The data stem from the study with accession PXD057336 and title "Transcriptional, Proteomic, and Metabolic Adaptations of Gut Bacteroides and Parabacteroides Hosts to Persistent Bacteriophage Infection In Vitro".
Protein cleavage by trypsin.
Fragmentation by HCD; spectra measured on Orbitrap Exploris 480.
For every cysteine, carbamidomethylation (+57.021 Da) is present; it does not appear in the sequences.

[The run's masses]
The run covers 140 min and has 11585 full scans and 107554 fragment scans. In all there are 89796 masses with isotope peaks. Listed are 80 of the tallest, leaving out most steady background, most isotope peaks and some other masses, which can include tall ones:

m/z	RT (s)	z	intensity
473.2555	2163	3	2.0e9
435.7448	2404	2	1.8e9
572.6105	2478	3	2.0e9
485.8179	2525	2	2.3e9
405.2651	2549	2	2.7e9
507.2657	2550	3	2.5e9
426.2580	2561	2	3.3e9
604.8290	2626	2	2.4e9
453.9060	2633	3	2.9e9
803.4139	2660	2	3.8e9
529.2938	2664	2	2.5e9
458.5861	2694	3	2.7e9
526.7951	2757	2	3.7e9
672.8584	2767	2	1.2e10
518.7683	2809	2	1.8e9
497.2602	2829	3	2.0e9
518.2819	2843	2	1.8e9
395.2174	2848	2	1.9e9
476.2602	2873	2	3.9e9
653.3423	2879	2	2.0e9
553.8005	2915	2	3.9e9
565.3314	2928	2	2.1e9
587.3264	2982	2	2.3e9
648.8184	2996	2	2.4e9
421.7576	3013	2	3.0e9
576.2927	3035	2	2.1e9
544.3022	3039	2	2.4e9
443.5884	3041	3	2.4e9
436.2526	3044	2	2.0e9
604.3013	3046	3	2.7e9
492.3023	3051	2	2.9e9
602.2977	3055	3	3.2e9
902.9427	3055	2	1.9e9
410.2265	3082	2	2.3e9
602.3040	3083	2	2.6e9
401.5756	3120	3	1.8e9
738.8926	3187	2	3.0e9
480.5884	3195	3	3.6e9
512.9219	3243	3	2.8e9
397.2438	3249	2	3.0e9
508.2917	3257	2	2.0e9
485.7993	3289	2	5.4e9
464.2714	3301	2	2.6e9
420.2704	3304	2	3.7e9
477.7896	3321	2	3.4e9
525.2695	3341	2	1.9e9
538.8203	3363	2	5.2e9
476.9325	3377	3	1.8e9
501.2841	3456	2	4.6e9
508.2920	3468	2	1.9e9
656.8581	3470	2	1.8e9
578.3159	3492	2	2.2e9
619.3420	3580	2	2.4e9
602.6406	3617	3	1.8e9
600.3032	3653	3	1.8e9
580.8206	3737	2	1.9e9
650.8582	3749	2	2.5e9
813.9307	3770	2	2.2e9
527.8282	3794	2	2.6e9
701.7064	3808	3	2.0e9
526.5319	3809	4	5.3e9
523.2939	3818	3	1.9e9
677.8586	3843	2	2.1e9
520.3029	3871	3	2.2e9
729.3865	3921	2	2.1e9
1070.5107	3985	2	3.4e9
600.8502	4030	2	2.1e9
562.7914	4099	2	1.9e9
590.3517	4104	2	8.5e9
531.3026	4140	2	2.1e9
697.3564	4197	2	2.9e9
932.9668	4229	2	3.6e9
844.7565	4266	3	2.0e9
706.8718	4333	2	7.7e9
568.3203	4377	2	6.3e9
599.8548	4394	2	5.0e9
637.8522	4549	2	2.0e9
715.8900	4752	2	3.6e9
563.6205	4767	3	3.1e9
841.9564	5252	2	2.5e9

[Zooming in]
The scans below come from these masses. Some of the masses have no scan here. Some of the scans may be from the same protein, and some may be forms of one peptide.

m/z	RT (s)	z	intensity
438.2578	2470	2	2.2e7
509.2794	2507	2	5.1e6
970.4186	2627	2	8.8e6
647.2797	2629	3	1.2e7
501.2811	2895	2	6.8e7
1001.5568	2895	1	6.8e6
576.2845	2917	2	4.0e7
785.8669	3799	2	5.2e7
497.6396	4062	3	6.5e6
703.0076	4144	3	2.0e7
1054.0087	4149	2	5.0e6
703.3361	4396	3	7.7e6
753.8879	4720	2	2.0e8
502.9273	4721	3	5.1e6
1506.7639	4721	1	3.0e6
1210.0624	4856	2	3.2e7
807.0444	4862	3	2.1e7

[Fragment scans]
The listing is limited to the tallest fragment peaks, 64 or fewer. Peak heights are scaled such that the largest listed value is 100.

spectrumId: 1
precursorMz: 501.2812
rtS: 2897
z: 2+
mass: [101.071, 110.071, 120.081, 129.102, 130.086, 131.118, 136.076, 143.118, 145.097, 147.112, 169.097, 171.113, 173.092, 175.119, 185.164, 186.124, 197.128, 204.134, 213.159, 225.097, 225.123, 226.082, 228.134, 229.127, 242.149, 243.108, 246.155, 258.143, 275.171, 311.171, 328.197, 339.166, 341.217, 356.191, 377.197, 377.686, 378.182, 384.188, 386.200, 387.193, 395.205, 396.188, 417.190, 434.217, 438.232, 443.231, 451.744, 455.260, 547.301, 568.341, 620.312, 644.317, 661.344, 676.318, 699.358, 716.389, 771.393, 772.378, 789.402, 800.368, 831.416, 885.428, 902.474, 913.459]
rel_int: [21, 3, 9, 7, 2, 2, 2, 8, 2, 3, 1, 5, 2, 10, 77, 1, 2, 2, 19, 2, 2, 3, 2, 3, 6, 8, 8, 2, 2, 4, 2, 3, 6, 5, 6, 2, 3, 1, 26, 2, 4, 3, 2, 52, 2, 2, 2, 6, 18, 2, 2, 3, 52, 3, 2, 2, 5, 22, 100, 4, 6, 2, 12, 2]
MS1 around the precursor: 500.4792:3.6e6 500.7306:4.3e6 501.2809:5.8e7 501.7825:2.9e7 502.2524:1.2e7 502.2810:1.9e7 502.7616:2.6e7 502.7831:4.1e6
Peptide: VIQNIGMAR, 0.99
From: Saccharopine dehydrogenase family protein (DW712_03710, A0A414LIG6, Bacteroides intestinalis)
Identified fragments: Q immonium (101.071); internal IG-CO (143.118); internal IG (171.113); y1 (175.119); a2 (185.164); b2 (213.159); internal NI (228.134); y2-NH3 (229.127); internal IQ (242.149); internal QN (243.108); y2 (246.155); b3 (341.217); internal IQN (356.191); y3 (377.197); y7²⁺ (395.205); y4-NH3 (417.190); y4 (434.217); b4-NH3 (438.232); y8-NH3²⁺ (443.231); y8²⁺ (451.744); b4 (455.260); y5 (547.301); b5 (568.341); y6-NH3 (644.317); y6 (661.344); y7-NH3 (772.378); y7 (789.402)

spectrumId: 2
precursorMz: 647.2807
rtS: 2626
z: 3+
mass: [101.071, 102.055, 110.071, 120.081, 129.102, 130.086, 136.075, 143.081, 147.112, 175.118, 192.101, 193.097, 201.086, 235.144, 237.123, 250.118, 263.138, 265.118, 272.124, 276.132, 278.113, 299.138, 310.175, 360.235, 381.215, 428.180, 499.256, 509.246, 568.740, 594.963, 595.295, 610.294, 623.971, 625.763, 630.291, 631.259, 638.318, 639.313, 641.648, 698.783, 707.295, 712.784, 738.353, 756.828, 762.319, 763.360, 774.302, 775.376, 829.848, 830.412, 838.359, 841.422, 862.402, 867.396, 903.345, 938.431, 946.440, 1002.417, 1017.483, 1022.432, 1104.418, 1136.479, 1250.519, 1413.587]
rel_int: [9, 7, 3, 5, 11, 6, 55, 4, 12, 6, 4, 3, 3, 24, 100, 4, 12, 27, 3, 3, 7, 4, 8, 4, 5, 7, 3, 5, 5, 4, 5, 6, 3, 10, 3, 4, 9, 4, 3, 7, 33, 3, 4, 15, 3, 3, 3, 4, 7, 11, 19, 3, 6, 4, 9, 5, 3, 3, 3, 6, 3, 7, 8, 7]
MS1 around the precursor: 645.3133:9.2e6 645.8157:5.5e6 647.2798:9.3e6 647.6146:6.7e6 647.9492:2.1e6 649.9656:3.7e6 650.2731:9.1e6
Peptide: TYYVYNNCSHQEAYK, 0.99
From: Saccharopine dehydrogenase family protein (DW712_03710, A0A414LIG6, Bacteroides intestinalis)
Identified fragments: Q immonium (101.071); E immonium (102.055); H immonium (110.071); y1-H2O (129.102); y1-NH3 (130.086); Y immonium (136.075); y1 (147.112); internal EA (201.086); internal YV-CO (235.144); a2 (237.123); internal YN-CO (250.118); internal YV (263.138); b2 (265.118); internal YN (278.113); y2 (310.175); y3 (381.215); b3 (428.180); y9²⁺ (568.740); y10²⁺ (625.763); y5 (638.318); y11-NH3²⁺ (698.783); y11²⁺ (707.295); y12²⁺ (756.828); y6 (775.376); y13-NH3²⁺ (829.848); y13²⁺ (838.359); y7 (862.402); y8 (1022.432); y9 (1136.479); y10 (1250.519); y11 (1413.587)

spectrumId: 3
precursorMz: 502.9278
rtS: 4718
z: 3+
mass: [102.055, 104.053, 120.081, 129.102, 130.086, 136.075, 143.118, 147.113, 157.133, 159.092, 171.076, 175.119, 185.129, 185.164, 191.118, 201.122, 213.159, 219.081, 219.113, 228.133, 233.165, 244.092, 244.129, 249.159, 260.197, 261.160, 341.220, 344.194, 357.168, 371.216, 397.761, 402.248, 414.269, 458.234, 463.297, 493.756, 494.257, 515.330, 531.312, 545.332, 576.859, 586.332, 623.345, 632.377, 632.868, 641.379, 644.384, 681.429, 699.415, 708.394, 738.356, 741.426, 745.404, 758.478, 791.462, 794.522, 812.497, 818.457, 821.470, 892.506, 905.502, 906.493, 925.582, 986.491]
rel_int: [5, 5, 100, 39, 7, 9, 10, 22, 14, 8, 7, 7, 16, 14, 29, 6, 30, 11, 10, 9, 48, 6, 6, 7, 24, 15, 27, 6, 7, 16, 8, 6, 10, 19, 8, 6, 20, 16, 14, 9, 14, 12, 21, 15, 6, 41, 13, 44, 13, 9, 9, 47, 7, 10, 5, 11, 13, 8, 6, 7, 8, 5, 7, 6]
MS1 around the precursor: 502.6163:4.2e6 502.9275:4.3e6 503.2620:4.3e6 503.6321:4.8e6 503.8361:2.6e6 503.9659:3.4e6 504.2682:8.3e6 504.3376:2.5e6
Peptide: AFATNFNPEINIR, 0.99
From: Saccharopine dehydrogenase family protein (DW712_03710, A0A414LIG6, Bacteroides intestinalis)
Identified fragments: E immonium (102.055); F immonium (120.081); y1 (175.119); a2 (191.118); b2 (219.113); internal INI (341.220); y6²⁺ (371.216); y3 (402.248); y4 (515.330); y5 (644.384); y6 (741.426)
Another precursor seems to contribute: GGIENLLLLKPGER (3+, m/z 503.63): b3 (228.133); y4 (458.234); y5 (586.332); y6 (699.415); y7 (812.497); y8 (925.582)

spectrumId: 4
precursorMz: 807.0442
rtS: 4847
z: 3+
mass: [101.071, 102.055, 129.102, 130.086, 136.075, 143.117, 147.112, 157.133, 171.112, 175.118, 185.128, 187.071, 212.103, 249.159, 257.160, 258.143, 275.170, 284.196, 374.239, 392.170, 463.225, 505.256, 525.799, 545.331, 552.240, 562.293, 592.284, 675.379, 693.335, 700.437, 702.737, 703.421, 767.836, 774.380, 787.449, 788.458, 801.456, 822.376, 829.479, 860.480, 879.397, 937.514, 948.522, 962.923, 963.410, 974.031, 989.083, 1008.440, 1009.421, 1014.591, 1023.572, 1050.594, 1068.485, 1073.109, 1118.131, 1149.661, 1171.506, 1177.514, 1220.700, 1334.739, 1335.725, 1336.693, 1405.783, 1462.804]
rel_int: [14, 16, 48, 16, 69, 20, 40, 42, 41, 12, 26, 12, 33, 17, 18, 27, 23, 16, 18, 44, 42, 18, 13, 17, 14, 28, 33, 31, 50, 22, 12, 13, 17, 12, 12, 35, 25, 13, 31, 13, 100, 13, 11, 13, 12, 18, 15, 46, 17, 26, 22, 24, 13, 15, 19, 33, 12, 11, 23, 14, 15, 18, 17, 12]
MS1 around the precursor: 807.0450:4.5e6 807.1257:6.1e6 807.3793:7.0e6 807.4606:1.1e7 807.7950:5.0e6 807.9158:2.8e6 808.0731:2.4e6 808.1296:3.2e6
Peptide: AVLPNPQDLGENYEGETSIGCR, 0.99
From: Saccharopine dehydrogenase family protein (DW712_03710, A0A414LIG6, Bacteroides intestinalis)
Identified fragments: Q immonium (101.071); E immonium (102.055); Y immonium (136.075); a2 (143.117); b2 (171.112); y1 (175.118); internal SIG (258.143); b3 (284.196); y3 (392.170); y4 (505.256); internal PNPQD (552.240); y5 (592.284); y6 (693.335); y7 (822.376); y8 (879.397); b9 (948.522); y17²⁺ (962.923); y9 (1008.440); y10 (1171.506)
Another precursor seems to contribute: AIEEPLRQIVANAGKEGAVVVQK (3+, m/z 807.13): y1 (147.112); b2 (185.128); y2 (275.170); y3 (374.239); y7 (700.437); y8 (829.479); b8 (937.514); y10 (1014.591); b9 (1050.594); b10 (1149.661); b11 (1220.700); b12 (1334.739); b13 (1405.783); b14 (1462.804)

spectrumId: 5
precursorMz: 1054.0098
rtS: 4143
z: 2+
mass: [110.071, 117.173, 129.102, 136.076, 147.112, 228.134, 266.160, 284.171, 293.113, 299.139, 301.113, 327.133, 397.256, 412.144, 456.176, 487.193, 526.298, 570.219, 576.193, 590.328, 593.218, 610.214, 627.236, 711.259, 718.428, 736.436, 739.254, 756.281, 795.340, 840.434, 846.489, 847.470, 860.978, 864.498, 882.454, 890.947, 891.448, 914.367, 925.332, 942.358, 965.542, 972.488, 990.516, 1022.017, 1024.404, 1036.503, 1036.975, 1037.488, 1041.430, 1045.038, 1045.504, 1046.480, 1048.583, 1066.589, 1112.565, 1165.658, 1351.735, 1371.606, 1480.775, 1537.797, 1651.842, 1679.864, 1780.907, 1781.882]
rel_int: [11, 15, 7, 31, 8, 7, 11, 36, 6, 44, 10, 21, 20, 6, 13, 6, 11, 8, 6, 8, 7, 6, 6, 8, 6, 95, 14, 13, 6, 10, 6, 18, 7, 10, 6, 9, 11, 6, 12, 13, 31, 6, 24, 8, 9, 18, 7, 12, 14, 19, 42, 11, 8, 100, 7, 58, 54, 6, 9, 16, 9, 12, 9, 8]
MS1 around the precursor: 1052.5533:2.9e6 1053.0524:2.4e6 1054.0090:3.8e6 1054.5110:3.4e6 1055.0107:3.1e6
Peptide: YYENGEWVTTQPLEIHK, 0.99
From: Saccharopine dehydrogenase family protein (DW712_03710, A0A414LIG6, Bacteroides intestinalis)
Identified fragments: H immonium (110.071); y1-H2O (129.102); Y immonium (136.076); y1 (147.112); y2-H2O (266.160); y2 (284.171); internal YE (293.113); a2 (299.139); internal ENG (301.113); b2 (327.133); y3 (397.256); b3 (456.176); internal NGEW (487.193); y4 (526.298); b4 (570.219); internal PLEIH (590.328); b5-NH3 (610.214); b5 (627.236); y6-H2O (718.428); y6 (736.436); b6-NH3 (739.254); b6 (756.281); y7-H2O (846.489); y7-NH3 (847.470); y7 (864.498); y15²⁺ (890.947); y15²⁺ isotope (891.448); a7 (914.367); b7-NH3 (925.332); b7 (942.358); y8 (965.542); y16²⁺ (972.488); b8-NH3 (1024.404); b8 (1041.430); prec-NH3²⁺ (1045.504); y9-H2O (1048.583); y9 (1066.589); y10 (1165.658); y11 (1351.735); y12 (1480.775); y13 (1537.797); y14 (1651.842)

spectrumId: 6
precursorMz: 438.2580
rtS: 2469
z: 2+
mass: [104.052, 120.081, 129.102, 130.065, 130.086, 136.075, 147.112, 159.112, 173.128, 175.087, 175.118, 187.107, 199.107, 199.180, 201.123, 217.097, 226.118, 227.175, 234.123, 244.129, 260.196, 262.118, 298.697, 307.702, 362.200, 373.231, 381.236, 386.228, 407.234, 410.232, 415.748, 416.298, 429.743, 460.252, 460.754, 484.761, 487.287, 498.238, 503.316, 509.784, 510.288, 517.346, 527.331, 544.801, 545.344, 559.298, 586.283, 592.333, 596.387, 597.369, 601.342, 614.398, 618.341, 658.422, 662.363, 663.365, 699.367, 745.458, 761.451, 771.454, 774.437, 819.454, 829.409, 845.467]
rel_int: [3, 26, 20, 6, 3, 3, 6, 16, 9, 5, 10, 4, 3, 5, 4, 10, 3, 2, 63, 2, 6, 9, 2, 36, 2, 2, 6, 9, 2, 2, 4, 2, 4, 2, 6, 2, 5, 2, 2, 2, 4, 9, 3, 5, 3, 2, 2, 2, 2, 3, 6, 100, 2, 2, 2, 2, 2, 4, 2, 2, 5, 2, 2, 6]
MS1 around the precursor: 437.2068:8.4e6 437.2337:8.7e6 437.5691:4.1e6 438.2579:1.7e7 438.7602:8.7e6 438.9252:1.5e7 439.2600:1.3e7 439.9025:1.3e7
Peptide: NFPTIKR, 0.90; NFPTLKR, 0.10
These differ only by I and L, which have the same mass.
From: Saccharopine dehydrogenase family protein (DW712_03710, A0A414LIG6, Bacteroides intestinalis)
Identified fragments for the leading candidate: F immonium (120.081); y1 (175.118); internal PT (199.107); a2 (234.123); b2 (262.118); y5-H2O²⁺ (298.697); y5²⁺ (307.702); y6²⁺ (381.236); y3 (416.298); prec-NH3²⁺ (429.743); y4 (517.346); y5-H2O (596.387); y5-NH3 (597.369); y5 (614.398)
Another precursor seems to contribute: ILDKAGVDKDLK (3+, m/z 438.93): y1 (147.112); b2 (227.175); y2 (260.196); y4 (503.316); y5 (618.341); y7 (774.437); y8 (845.467)

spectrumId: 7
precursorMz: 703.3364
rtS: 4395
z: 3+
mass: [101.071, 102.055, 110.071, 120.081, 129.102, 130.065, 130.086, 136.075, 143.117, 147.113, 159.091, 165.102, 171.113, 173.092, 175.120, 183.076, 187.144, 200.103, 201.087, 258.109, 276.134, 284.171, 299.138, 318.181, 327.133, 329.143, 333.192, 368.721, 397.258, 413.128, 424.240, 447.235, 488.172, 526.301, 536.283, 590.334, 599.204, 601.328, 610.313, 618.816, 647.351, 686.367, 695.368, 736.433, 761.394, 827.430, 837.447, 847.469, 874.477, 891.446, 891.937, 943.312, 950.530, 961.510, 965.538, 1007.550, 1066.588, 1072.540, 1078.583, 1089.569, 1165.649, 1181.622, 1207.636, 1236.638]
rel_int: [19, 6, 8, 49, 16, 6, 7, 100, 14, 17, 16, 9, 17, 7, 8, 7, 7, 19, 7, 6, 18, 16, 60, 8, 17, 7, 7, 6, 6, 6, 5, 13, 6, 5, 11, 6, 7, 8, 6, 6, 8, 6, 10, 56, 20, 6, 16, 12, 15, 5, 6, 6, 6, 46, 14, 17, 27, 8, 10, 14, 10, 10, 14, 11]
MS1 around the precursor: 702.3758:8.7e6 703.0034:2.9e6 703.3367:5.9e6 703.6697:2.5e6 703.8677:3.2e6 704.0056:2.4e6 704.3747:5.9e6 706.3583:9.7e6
Compared with scan 5, the neutral mass is about 0.98 Da heavier. The peaks in common include scan 5's y1, y2, y3, y4, y6, y8, y9 and y10. Moved by the same mass, divided by the ion's charge: scan 5's y15²⁺ to 891.446.
Peptide: YYEN(deam)GEWVTTQPLEIHK, 0.90
From: Saccharopine dehydrogenase family protein (DW712_03710, A0A414LIG6, Bacteroides intestinalis)
Identified fragments: Q immonium (101.071); E immonium (102.055); H immonium (110.071); y1-H2O (129.102); y1-NH3 (130.086); Y immonium (136.075); y1 (147.113); W immonium (159.091); y2 (284.171); a2 (299.138); b2 (327.133); y6²⁺ (368.721); y3 (397.258); y7-NH3²⁺ (424.240); y4 (526.301); y6 (736.433); y7-NH3 (847.469); y15²⁺ (891.446); y8 (965.538); y9 (1066.588); y10 (1165.649)

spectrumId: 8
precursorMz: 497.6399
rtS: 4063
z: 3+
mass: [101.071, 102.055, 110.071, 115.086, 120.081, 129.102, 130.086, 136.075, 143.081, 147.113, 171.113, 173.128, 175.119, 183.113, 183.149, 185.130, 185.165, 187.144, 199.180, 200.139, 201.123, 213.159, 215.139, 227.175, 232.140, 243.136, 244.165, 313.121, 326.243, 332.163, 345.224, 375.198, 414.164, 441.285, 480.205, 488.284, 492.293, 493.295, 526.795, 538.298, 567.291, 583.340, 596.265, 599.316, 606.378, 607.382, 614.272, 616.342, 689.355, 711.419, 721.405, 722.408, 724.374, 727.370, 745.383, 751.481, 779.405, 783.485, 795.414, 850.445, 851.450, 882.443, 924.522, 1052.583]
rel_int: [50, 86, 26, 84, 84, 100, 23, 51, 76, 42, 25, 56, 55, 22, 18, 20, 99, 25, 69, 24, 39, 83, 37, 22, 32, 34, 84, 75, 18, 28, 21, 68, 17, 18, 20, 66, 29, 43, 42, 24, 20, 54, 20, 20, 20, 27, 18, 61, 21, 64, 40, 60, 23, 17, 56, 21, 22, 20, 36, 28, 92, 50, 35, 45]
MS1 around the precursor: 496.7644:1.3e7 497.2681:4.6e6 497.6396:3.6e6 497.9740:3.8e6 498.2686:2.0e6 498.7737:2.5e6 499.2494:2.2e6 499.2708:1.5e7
Peptide: VLIIGAGGVGTVVAHK, 0.90
From: Saccharopine dehydrogenase family protein (DW712_03710, A0A414LIG6, Bacteroides intestinalis)
Identified fragments: H immonium (110.071); y1-H2O (129.102); y1-NH3 (130.086); y1 (147.113); a2 (185.165); b2 (213.159); b3 (326.243); y12²⁺ (526.795); y13²⁺ (583.340); y7 (711.419); y10 (924.522); y12 (1052.583)
Another precursor seems to contribute: ESQSISIEQLAER (3+, m/z 497.25): y1 (175.119); y3 (375.198); y4 (488.284); y5 (616.342); y6 (745.383)

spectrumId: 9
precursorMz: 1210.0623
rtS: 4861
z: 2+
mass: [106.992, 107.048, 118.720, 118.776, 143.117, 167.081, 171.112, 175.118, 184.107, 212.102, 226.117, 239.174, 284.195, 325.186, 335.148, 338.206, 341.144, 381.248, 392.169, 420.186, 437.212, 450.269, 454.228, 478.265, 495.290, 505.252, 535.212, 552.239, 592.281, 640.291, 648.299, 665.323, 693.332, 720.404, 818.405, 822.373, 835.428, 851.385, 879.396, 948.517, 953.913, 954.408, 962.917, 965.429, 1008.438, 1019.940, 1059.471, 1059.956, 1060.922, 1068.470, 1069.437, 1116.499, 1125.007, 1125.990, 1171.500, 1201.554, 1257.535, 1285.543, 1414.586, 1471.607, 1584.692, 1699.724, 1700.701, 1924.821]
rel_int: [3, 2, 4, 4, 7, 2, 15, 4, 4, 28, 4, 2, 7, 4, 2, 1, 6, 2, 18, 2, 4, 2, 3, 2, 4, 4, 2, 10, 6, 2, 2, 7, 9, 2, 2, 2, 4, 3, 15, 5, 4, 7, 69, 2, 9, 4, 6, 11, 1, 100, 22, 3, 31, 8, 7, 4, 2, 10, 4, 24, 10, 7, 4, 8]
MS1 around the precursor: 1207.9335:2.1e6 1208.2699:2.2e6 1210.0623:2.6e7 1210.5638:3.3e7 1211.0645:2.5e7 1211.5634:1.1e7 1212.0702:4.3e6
The same neutral mass as scan 4, in a different charge state and at about the same time. The peaks in common include that scan's y4, y5, y6, y7, y8, y9, y10 and y17²⁺.
Peptide: AVLPNPQDLGENYEGETSIGCR, 0.99
From: Saccharopine dehydrogenase family protein (DW712_03710, A0A414LIG6, Bacteroides intestinalis)
Identified fragments: a2 (143.117); b2 (171.112); y1 (175.118); internal PN-CO (184.107); internal PN (212.102); internal PQ (226.117); b3 (284.195); internal LPN (325.186); y2 (335.148); internal PQD (341.144); b4 (381.248); y3 (392.169); internal PNPQ (437.212); internal PQDL (454.228); b5-NH3 (478.265); b5 (495.290); y4 (505.252); internal PNPQD (552.239); y5 (592.281); internal PQDLGE (640.291); internal PNPQDL (665.323); y6 (693.332); b7 (720.404); b8-NH3 (818.405); y7 (822.373); b8 (835.428); y8 (879.396); b9 (948.517); y17-H2O²⁺ (953.913); y17-NH3²⁺ (954.408); y17²⁺ (962.917); y9 (1008.438); y18²⁺ (1019.940); y19-NH3²⁺ (1059.956); y19²⁺ (1068.470); y20-NH3²⁺ (1116.499); y20²⁺ (1125.007); y10 (1171.500); prec-NH3²⁺ (1201.554); y11 (1285.543); y12 (1414.586); y13 (1471.607); y14 (1584.692); y15 (1699.724); y17 (1924.821)

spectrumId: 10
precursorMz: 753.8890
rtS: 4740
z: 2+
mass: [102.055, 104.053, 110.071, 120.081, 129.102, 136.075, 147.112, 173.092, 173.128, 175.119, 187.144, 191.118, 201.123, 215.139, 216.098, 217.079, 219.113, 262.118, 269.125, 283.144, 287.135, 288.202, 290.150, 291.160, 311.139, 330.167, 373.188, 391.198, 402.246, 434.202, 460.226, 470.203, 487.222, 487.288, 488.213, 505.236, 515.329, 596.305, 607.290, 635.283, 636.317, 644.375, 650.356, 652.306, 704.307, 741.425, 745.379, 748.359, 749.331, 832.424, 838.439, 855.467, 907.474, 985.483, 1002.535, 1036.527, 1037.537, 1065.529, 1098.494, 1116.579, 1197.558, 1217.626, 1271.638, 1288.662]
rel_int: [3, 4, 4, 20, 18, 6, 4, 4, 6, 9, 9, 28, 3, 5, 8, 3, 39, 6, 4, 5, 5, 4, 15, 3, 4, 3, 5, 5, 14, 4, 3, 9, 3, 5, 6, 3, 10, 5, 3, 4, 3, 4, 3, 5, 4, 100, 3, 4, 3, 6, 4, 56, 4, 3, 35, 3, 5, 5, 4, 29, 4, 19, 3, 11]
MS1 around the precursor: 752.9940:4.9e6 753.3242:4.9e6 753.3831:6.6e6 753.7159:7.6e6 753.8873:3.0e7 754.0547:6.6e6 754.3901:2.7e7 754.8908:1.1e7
Same neutral mass as scan 3, in a different charge state and at about the same time. The peaks in common include that scan's b2, y1, y3, y4, y5 and y6.
Peptide: AFATNFNPEINIR, 0.99
From: Saccharopine dehydrogenase family protein (DW712_03710, A0A414LIG6, Bacteroides intestinalis)
Identified fragments: E immonium (102.055); F immonium (120.081); internal AT (173.092); y1 (175.119); a2 (191.118); internal TN (216.098); b2 (219.113); internal NF (262.118); internal ATN-H2O (269.125); internal ATN (287.135); y2 (288.202); b3 (290.150); b4-H2O (373.188); b4 (391.198); y3 (402.246); internal FATN (434.202); b5-NH3 (488.213); b5 (505.236); y4 (515.329); b6-NH3 (635.283); y11-NH3²⁺ (636.317); y5 (644.375); b6 (652.306); y6 (741.425); prec-NH3²⁺ (745.379); b7-NH3 (749.331); y7-NH3 (838.439); y7 (855.467); y8 (1002.535); y9 (1116.579); y10 (1217.626); y11-NH3 (1271.638); y11 (1288.662)

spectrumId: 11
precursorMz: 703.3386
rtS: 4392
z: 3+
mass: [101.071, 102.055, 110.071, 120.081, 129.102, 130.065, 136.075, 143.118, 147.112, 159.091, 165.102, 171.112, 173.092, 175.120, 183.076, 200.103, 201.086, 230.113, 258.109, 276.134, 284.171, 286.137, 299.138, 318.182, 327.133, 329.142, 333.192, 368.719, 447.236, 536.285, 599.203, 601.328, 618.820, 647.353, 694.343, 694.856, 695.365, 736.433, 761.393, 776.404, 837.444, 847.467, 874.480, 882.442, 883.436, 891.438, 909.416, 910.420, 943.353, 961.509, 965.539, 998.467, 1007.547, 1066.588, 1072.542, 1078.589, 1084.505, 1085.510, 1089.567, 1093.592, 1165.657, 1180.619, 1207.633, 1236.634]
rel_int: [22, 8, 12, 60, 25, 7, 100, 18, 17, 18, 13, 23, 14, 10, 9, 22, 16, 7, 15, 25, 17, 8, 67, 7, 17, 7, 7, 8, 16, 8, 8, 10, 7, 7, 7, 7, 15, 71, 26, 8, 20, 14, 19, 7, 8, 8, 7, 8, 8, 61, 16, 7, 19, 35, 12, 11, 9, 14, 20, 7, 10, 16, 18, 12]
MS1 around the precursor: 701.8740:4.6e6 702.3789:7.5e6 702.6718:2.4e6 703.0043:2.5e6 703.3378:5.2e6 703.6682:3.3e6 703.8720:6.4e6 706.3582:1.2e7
The same precursor as scan 7 and at about the same time. Shared peaks include that scan's y1, y2, y6, y6²⁺, y8, y9, y10 and y15²⁺.
Peptide: YYEN(deam)GEWVTTQPLEIHK, 0.85
From: Saccharopine dehydrogenase family protein (DW712_03710, A0A414LIG6, Bacteroides intestinalis)
Identified fragments: Q immonium (101.071); E immonium (102.055); H immonium (110.071); y1-H2O (129.102); Y immonium (136.075); y1 (147.112); W immonium (159.091); y2 (284.171); a2 (299.138); b2 (327.133); y6²⁺ (368.719); y6 (736.433); y7-NH3 (847.467); y15²⁺ (891.438); b7 (943.353); y8 (965.539); y9 (1066.588); y10 (1165.657)

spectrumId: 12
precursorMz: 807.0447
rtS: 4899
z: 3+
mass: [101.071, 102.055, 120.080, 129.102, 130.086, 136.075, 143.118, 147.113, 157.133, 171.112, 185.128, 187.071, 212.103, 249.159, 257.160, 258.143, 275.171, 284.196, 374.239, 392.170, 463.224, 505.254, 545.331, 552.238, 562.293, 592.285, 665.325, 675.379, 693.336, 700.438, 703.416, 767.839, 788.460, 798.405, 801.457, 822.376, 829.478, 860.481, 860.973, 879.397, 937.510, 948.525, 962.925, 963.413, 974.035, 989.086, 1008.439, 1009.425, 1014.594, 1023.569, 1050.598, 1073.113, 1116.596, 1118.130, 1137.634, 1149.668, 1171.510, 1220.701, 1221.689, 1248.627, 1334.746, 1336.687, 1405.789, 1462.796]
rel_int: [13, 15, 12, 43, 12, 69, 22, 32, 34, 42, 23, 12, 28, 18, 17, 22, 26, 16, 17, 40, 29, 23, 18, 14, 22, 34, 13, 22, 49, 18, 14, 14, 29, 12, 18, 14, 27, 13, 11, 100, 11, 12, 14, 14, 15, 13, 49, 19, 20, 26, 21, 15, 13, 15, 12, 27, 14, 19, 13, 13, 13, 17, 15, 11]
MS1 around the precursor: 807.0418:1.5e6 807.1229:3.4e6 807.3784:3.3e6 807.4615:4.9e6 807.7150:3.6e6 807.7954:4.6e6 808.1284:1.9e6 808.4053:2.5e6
Same precursor as scan 4. The peaks in common include scan 4's y4, y5, y6, y7, y8, y9, y10 and y17²⁺.
Peptide: AVLPNPQDLGENYEGETSIGCR, 0.99
From: Saccharopine dehydrogenase family protein (DW712_03710, A0A414LIG6, Bacteroides intestinalis)
Identified fragments: Q immonium (101.071); E immonium (102.055); Y immonium (136.075); a2 (143.118); b2 (171.112); internal SIG (258.143); b3 (284.196); y3 (392.170); y4 (505.254); internal PNPQD (552.238); y5 (592.285); internal PNPQDL (665.325); y6 (693.336); y7 (822.376); y8 (879.397); b9 (948.525); y17²⁺ (962.925); y9 (1008.439); y10 (1171.510); b12 (1248.627)
Another precursor seems to contribute: AIEEPLRQIVANAGKEGAVVVQK (3+, m/z 807.13): y1 (147.113); b2 (185.128); y2 (275.171); y3 (374.239); y7 (700.438); y8 (829.478); b8 (937.510); y10 (1014.594); b9 (1050.598); b10 (1149.668); b11 (1220.701); b12 (1334.746); b14 (1462.796)

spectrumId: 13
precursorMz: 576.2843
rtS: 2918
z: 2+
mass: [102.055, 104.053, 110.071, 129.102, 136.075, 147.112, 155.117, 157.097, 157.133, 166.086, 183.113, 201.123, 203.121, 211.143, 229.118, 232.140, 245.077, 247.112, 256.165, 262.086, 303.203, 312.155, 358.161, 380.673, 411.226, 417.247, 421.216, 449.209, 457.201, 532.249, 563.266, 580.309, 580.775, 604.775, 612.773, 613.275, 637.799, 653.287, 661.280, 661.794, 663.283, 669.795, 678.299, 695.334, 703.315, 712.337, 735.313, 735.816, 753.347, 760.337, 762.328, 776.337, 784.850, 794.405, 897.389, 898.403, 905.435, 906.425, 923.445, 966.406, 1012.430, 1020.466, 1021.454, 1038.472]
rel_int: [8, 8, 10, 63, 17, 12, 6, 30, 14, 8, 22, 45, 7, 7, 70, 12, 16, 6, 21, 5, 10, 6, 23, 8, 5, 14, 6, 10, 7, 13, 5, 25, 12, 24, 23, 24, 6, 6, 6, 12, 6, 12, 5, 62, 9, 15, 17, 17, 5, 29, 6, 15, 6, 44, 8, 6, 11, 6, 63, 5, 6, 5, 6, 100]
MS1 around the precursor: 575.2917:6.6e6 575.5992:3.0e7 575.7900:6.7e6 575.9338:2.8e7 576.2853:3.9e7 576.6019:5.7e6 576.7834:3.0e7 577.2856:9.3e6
Peptide: IDEVDYNGVK, 0.99
From: Saccharopine dehydrogenase family protein (DW712_03710, A0A414LIG6, Bacteroides intestinalis)
Identified fragments: E immonium (102.055); y1-H2O (129.102); Y immonium (136.075); y1 (147.112); a2 (201.123); b2 (229.118); internal DE (245.077); y3 (303.203); b3 (358.161); y4 (417.247); y5 (580.309); y6 (695.334); b6 (735.313); y7 (794.405); y8-H2O (905.435); y8-NH3 (906.425); y8 (923.445); y9-H2O (1020.466); y9-NH3 (1021.454); y9 (1038.472)
Another precursor seems to contribute: GVVM(ox)NPVDHPMGGGEGR (3+, m/z 575.60): b2 (157.097); y2 (232.140); b3 (256.165); y6 (532.249); y7 (663.283); y8 (760.337); y10 (1012.430)

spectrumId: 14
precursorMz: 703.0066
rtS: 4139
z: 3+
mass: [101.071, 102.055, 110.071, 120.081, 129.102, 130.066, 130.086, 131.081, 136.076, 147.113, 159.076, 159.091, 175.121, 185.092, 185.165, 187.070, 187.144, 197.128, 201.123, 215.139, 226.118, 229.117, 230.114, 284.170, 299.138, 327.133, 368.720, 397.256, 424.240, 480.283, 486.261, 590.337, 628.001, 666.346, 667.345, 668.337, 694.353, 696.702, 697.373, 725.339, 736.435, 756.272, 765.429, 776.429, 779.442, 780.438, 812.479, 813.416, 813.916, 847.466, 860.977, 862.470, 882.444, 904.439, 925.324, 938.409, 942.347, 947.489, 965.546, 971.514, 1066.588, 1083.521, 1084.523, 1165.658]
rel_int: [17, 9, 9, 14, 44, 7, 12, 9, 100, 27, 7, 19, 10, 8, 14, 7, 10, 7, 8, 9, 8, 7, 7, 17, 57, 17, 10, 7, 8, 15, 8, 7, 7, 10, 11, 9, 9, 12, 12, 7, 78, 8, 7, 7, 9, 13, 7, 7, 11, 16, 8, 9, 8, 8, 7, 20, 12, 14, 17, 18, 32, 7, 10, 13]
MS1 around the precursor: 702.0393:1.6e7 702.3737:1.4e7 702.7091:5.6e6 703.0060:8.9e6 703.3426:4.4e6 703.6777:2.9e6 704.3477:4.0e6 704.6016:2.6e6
The same neutral mass as scan 5, at another charge and at about the same time. Shared peaks include that scan's b2, y1, y2, y3, y6, y8, y9 and y10.
Peptide: YYENGEWVTTQPLEIHK, 0.99
From: Saccharopine dehydrogenase family protein (DW712_03710, A0A414LIG6, Bacteroides intestinalis)
Identified fragments: Q immonium (101.071); E immonium (102.055); H immonium (110.071); y1-H2O (129.102); y1-NH3 (130.086); Y immonium (136.076); y1 (147.113); internal GE-CO (159.076); W immonium (159.091); internal GE (187.070); internal VT (201.123); internal QP (226.118); internal TQ (230.114); y2 (284.170); a2 (299.138); b2 (327.133); y6²⁺ (368.720); y3 (397.256); y7-NH3²⁺ (424.240); y6 (736.435); y7-NH3 (847.466); b7-NH3 (925.324); y8 (965.546); y9 (1066.588); y10 (1165.658)

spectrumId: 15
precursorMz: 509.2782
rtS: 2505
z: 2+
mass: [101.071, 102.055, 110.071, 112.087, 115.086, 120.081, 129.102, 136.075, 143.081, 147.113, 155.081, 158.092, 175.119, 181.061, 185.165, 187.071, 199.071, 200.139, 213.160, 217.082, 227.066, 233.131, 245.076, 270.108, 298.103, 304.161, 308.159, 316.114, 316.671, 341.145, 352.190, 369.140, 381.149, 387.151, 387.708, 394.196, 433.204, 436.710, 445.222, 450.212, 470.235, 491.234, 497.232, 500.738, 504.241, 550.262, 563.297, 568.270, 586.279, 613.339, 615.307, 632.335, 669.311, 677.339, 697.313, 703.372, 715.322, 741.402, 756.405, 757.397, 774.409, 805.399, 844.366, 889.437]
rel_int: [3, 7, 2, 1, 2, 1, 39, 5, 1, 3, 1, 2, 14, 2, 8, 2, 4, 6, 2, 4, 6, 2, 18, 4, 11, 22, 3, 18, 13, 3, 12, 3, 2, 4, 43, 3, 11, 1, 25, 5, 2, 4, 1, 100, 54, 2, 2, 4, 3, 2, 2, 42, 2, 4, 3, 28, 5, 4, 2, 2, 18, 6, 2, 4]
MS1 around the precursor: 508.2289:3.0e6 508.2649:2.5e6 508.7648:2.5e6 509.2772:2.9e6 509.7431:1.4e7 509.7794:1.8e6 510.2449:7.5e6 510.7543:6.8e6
Compared with scan 1, this peptide measures about 15.99 Da heavier. Recurring here: that scan's b2 and y1. Shifted by that mass: scan 1's y4 to 450.212, y5 to 563.297, y6 to 677.339, y7 to 805.399.
Peptide: VIQNIGM(ox)AR, 0.55; VIQNIGMSR, 0.20
Another sequence also explains some of the peaks.
From: Saccharopine dehydrogenase family protein (DW712_03710, A0A414LIG6, Bacteroides intestinalis), if the peptide is right
Identified fragments for the leading candidate: Q immonium (101.071); R-NH3 immonium (112.087); y1-NH3 (158.092); y1 (175.119); a2 (185.165); b2 (213.160); y4 (450.212); y5 (563.297); y6-CH4SO (613.339); y6 (677.339); y7-CH4SO (741.402); y7 (805.399)

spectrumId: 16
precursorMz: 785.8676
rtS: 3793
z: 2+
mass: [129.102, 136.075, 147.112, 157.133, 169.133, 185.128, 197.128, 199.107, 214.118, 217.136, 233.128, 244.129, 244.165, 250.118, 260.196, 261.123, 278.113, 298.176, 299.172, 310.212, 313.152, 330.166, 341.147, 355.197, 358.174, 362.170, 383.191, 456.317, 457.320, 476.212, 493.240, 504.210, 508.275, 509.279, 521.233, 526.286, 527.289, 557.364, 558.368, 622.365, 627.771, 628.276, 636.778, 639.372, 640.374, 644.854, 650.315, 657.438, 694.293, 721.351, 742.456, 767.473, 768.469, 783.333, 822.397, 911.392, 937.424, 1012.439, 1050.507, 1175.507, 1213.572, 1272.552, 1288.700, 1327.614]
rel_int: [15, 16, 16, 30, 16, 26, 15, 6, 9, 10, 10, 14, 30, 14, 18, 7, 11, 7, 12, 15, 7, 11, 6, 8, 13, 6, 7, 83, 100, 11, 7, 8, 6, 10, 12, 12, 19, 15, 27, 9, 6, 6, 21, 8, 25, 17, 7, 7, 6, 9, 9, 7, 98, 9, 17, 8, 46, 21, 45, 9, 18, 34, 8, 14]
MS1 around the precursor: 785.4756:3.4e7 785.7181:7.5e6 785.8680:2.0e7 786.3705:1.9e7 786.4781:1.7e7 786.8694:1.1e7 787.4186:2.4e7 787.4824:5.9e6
Peptide: SGVNYLDTANYEPK, 0.90
From: Saccharopine dehydrogenase family protein (DW712_03710, A0A414LIG6, Bacteroides intestinalis)
Identified fragments: y1-H2O (129.102); Y immonium (136.075); y1 (147.112); b3 (244.129); y2 (244.165); internal LDT (330.166); b4-NH3 (341.147); y3-H2O (355.197); b4 (358.174); a5 (493.240); b5-NH3 (504.210); b5 (521.233); y5 (650.315); y6 (721.351); y7 (822.397); y8 (937.424); y9 (1050.507); y10 (1213.572); y11 (1327.614)
Another precursor seems to contribute: ALNPYTQNDEFMK (2+, m/z 785.87): b2 (185.128); b3 (299.172); y6 (783.333); y7 (911.392); y8 (1012.439); y9 (1175.507); y10 (1272.552)

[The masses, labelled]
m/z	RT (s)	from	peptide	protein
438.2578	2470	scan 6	NFPTIKR	Saccharopine dehydrogenase family protein (A0A414LIG6)
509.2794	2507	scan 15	VIQNIGM(ox)AR (uncertain)	Saccharopine dehydrogenase family protein (A0A414LIG6), if the peptide is right
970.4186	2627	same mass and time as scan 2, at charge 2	TYYVYNNCSHQEAYK	Saccharopine dehydrogenase family protein (A0A414LIG6)
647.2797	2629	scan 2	TYYVYNNCSHQEAYK	Saccharopine dehydrogenase family protein (A0A414LIG6)
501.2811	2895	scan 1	VIQNIGMAR	Saccharopine dehydrogenase family protein (A0A414LIG6)
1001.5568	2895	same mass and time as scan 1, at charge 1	VIQNIGMAR	Saccharopine dehydrogenase family protein (A0A414LIG6)
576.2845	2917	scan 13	IDEVDYNGVK	Saccharopine dehydrogenase family protein (A0A414LIG6)
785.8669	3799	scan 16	SGVNYLDTANYEPK	Saccharopine dehydrogenase family protein (A0A414LIG6)
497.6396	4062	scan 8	VLIIGAGGVGTVVAHK	Saccharopine dehydrogenase family protein (A0A414LIG6)
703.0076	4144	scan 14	YYENGEWVTTQPLEIHK	Saccharopine dehydrogenase family protein (A0A414LIG6)
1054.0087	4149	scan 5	YYENGEWVTTQPLEIHK	Saccharopine dehydrogenase family protein (A0A414LIG6)
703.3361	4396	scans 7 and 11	YYEN(deam)GEWVTTQPLEIHK	Saccharopine dehydrogenase family protein (A0A414LIG6)
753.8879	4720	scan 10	AFATNFNPEINIR	Saccharopine dehydrogenase family protein (A0A414LIG6)
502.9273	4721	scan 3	AFATNFNPEINIR	Saccharopine dehydrogenase family protein (A0A414LIG6)
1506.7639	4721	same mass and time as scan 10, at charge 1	AFATNFNPEINIR	Saccharopine dehydrogenase family protein (A0A414LIG6)
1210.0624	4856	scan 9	AVLPNPQDLGENYEGETSIGCR	Saccharopine dehydrogenase family protein (A0A414LIG6)
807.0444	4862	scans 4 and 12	AVLPNPQDLGENYEGETSIGCR	Saccharopine dehydrogenase family protein (A0A414LIG6)

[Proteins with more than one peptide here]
- Scans 1, 2, 3, 4, 5, 6, 7, 8, 9, 10, 11, 12, 13, 14 and 16: 9 peptides of Saccharopine dehydrogenase family protein (DW712_03710, A0A414LIG6, Bacteroides intestinalis). These scans cover residues 4-19, 96-109, 175-187, 195-211, 237-243, 260-278, 287-308 and 319-333 of its 397 residues. Scan 15 may belong here too.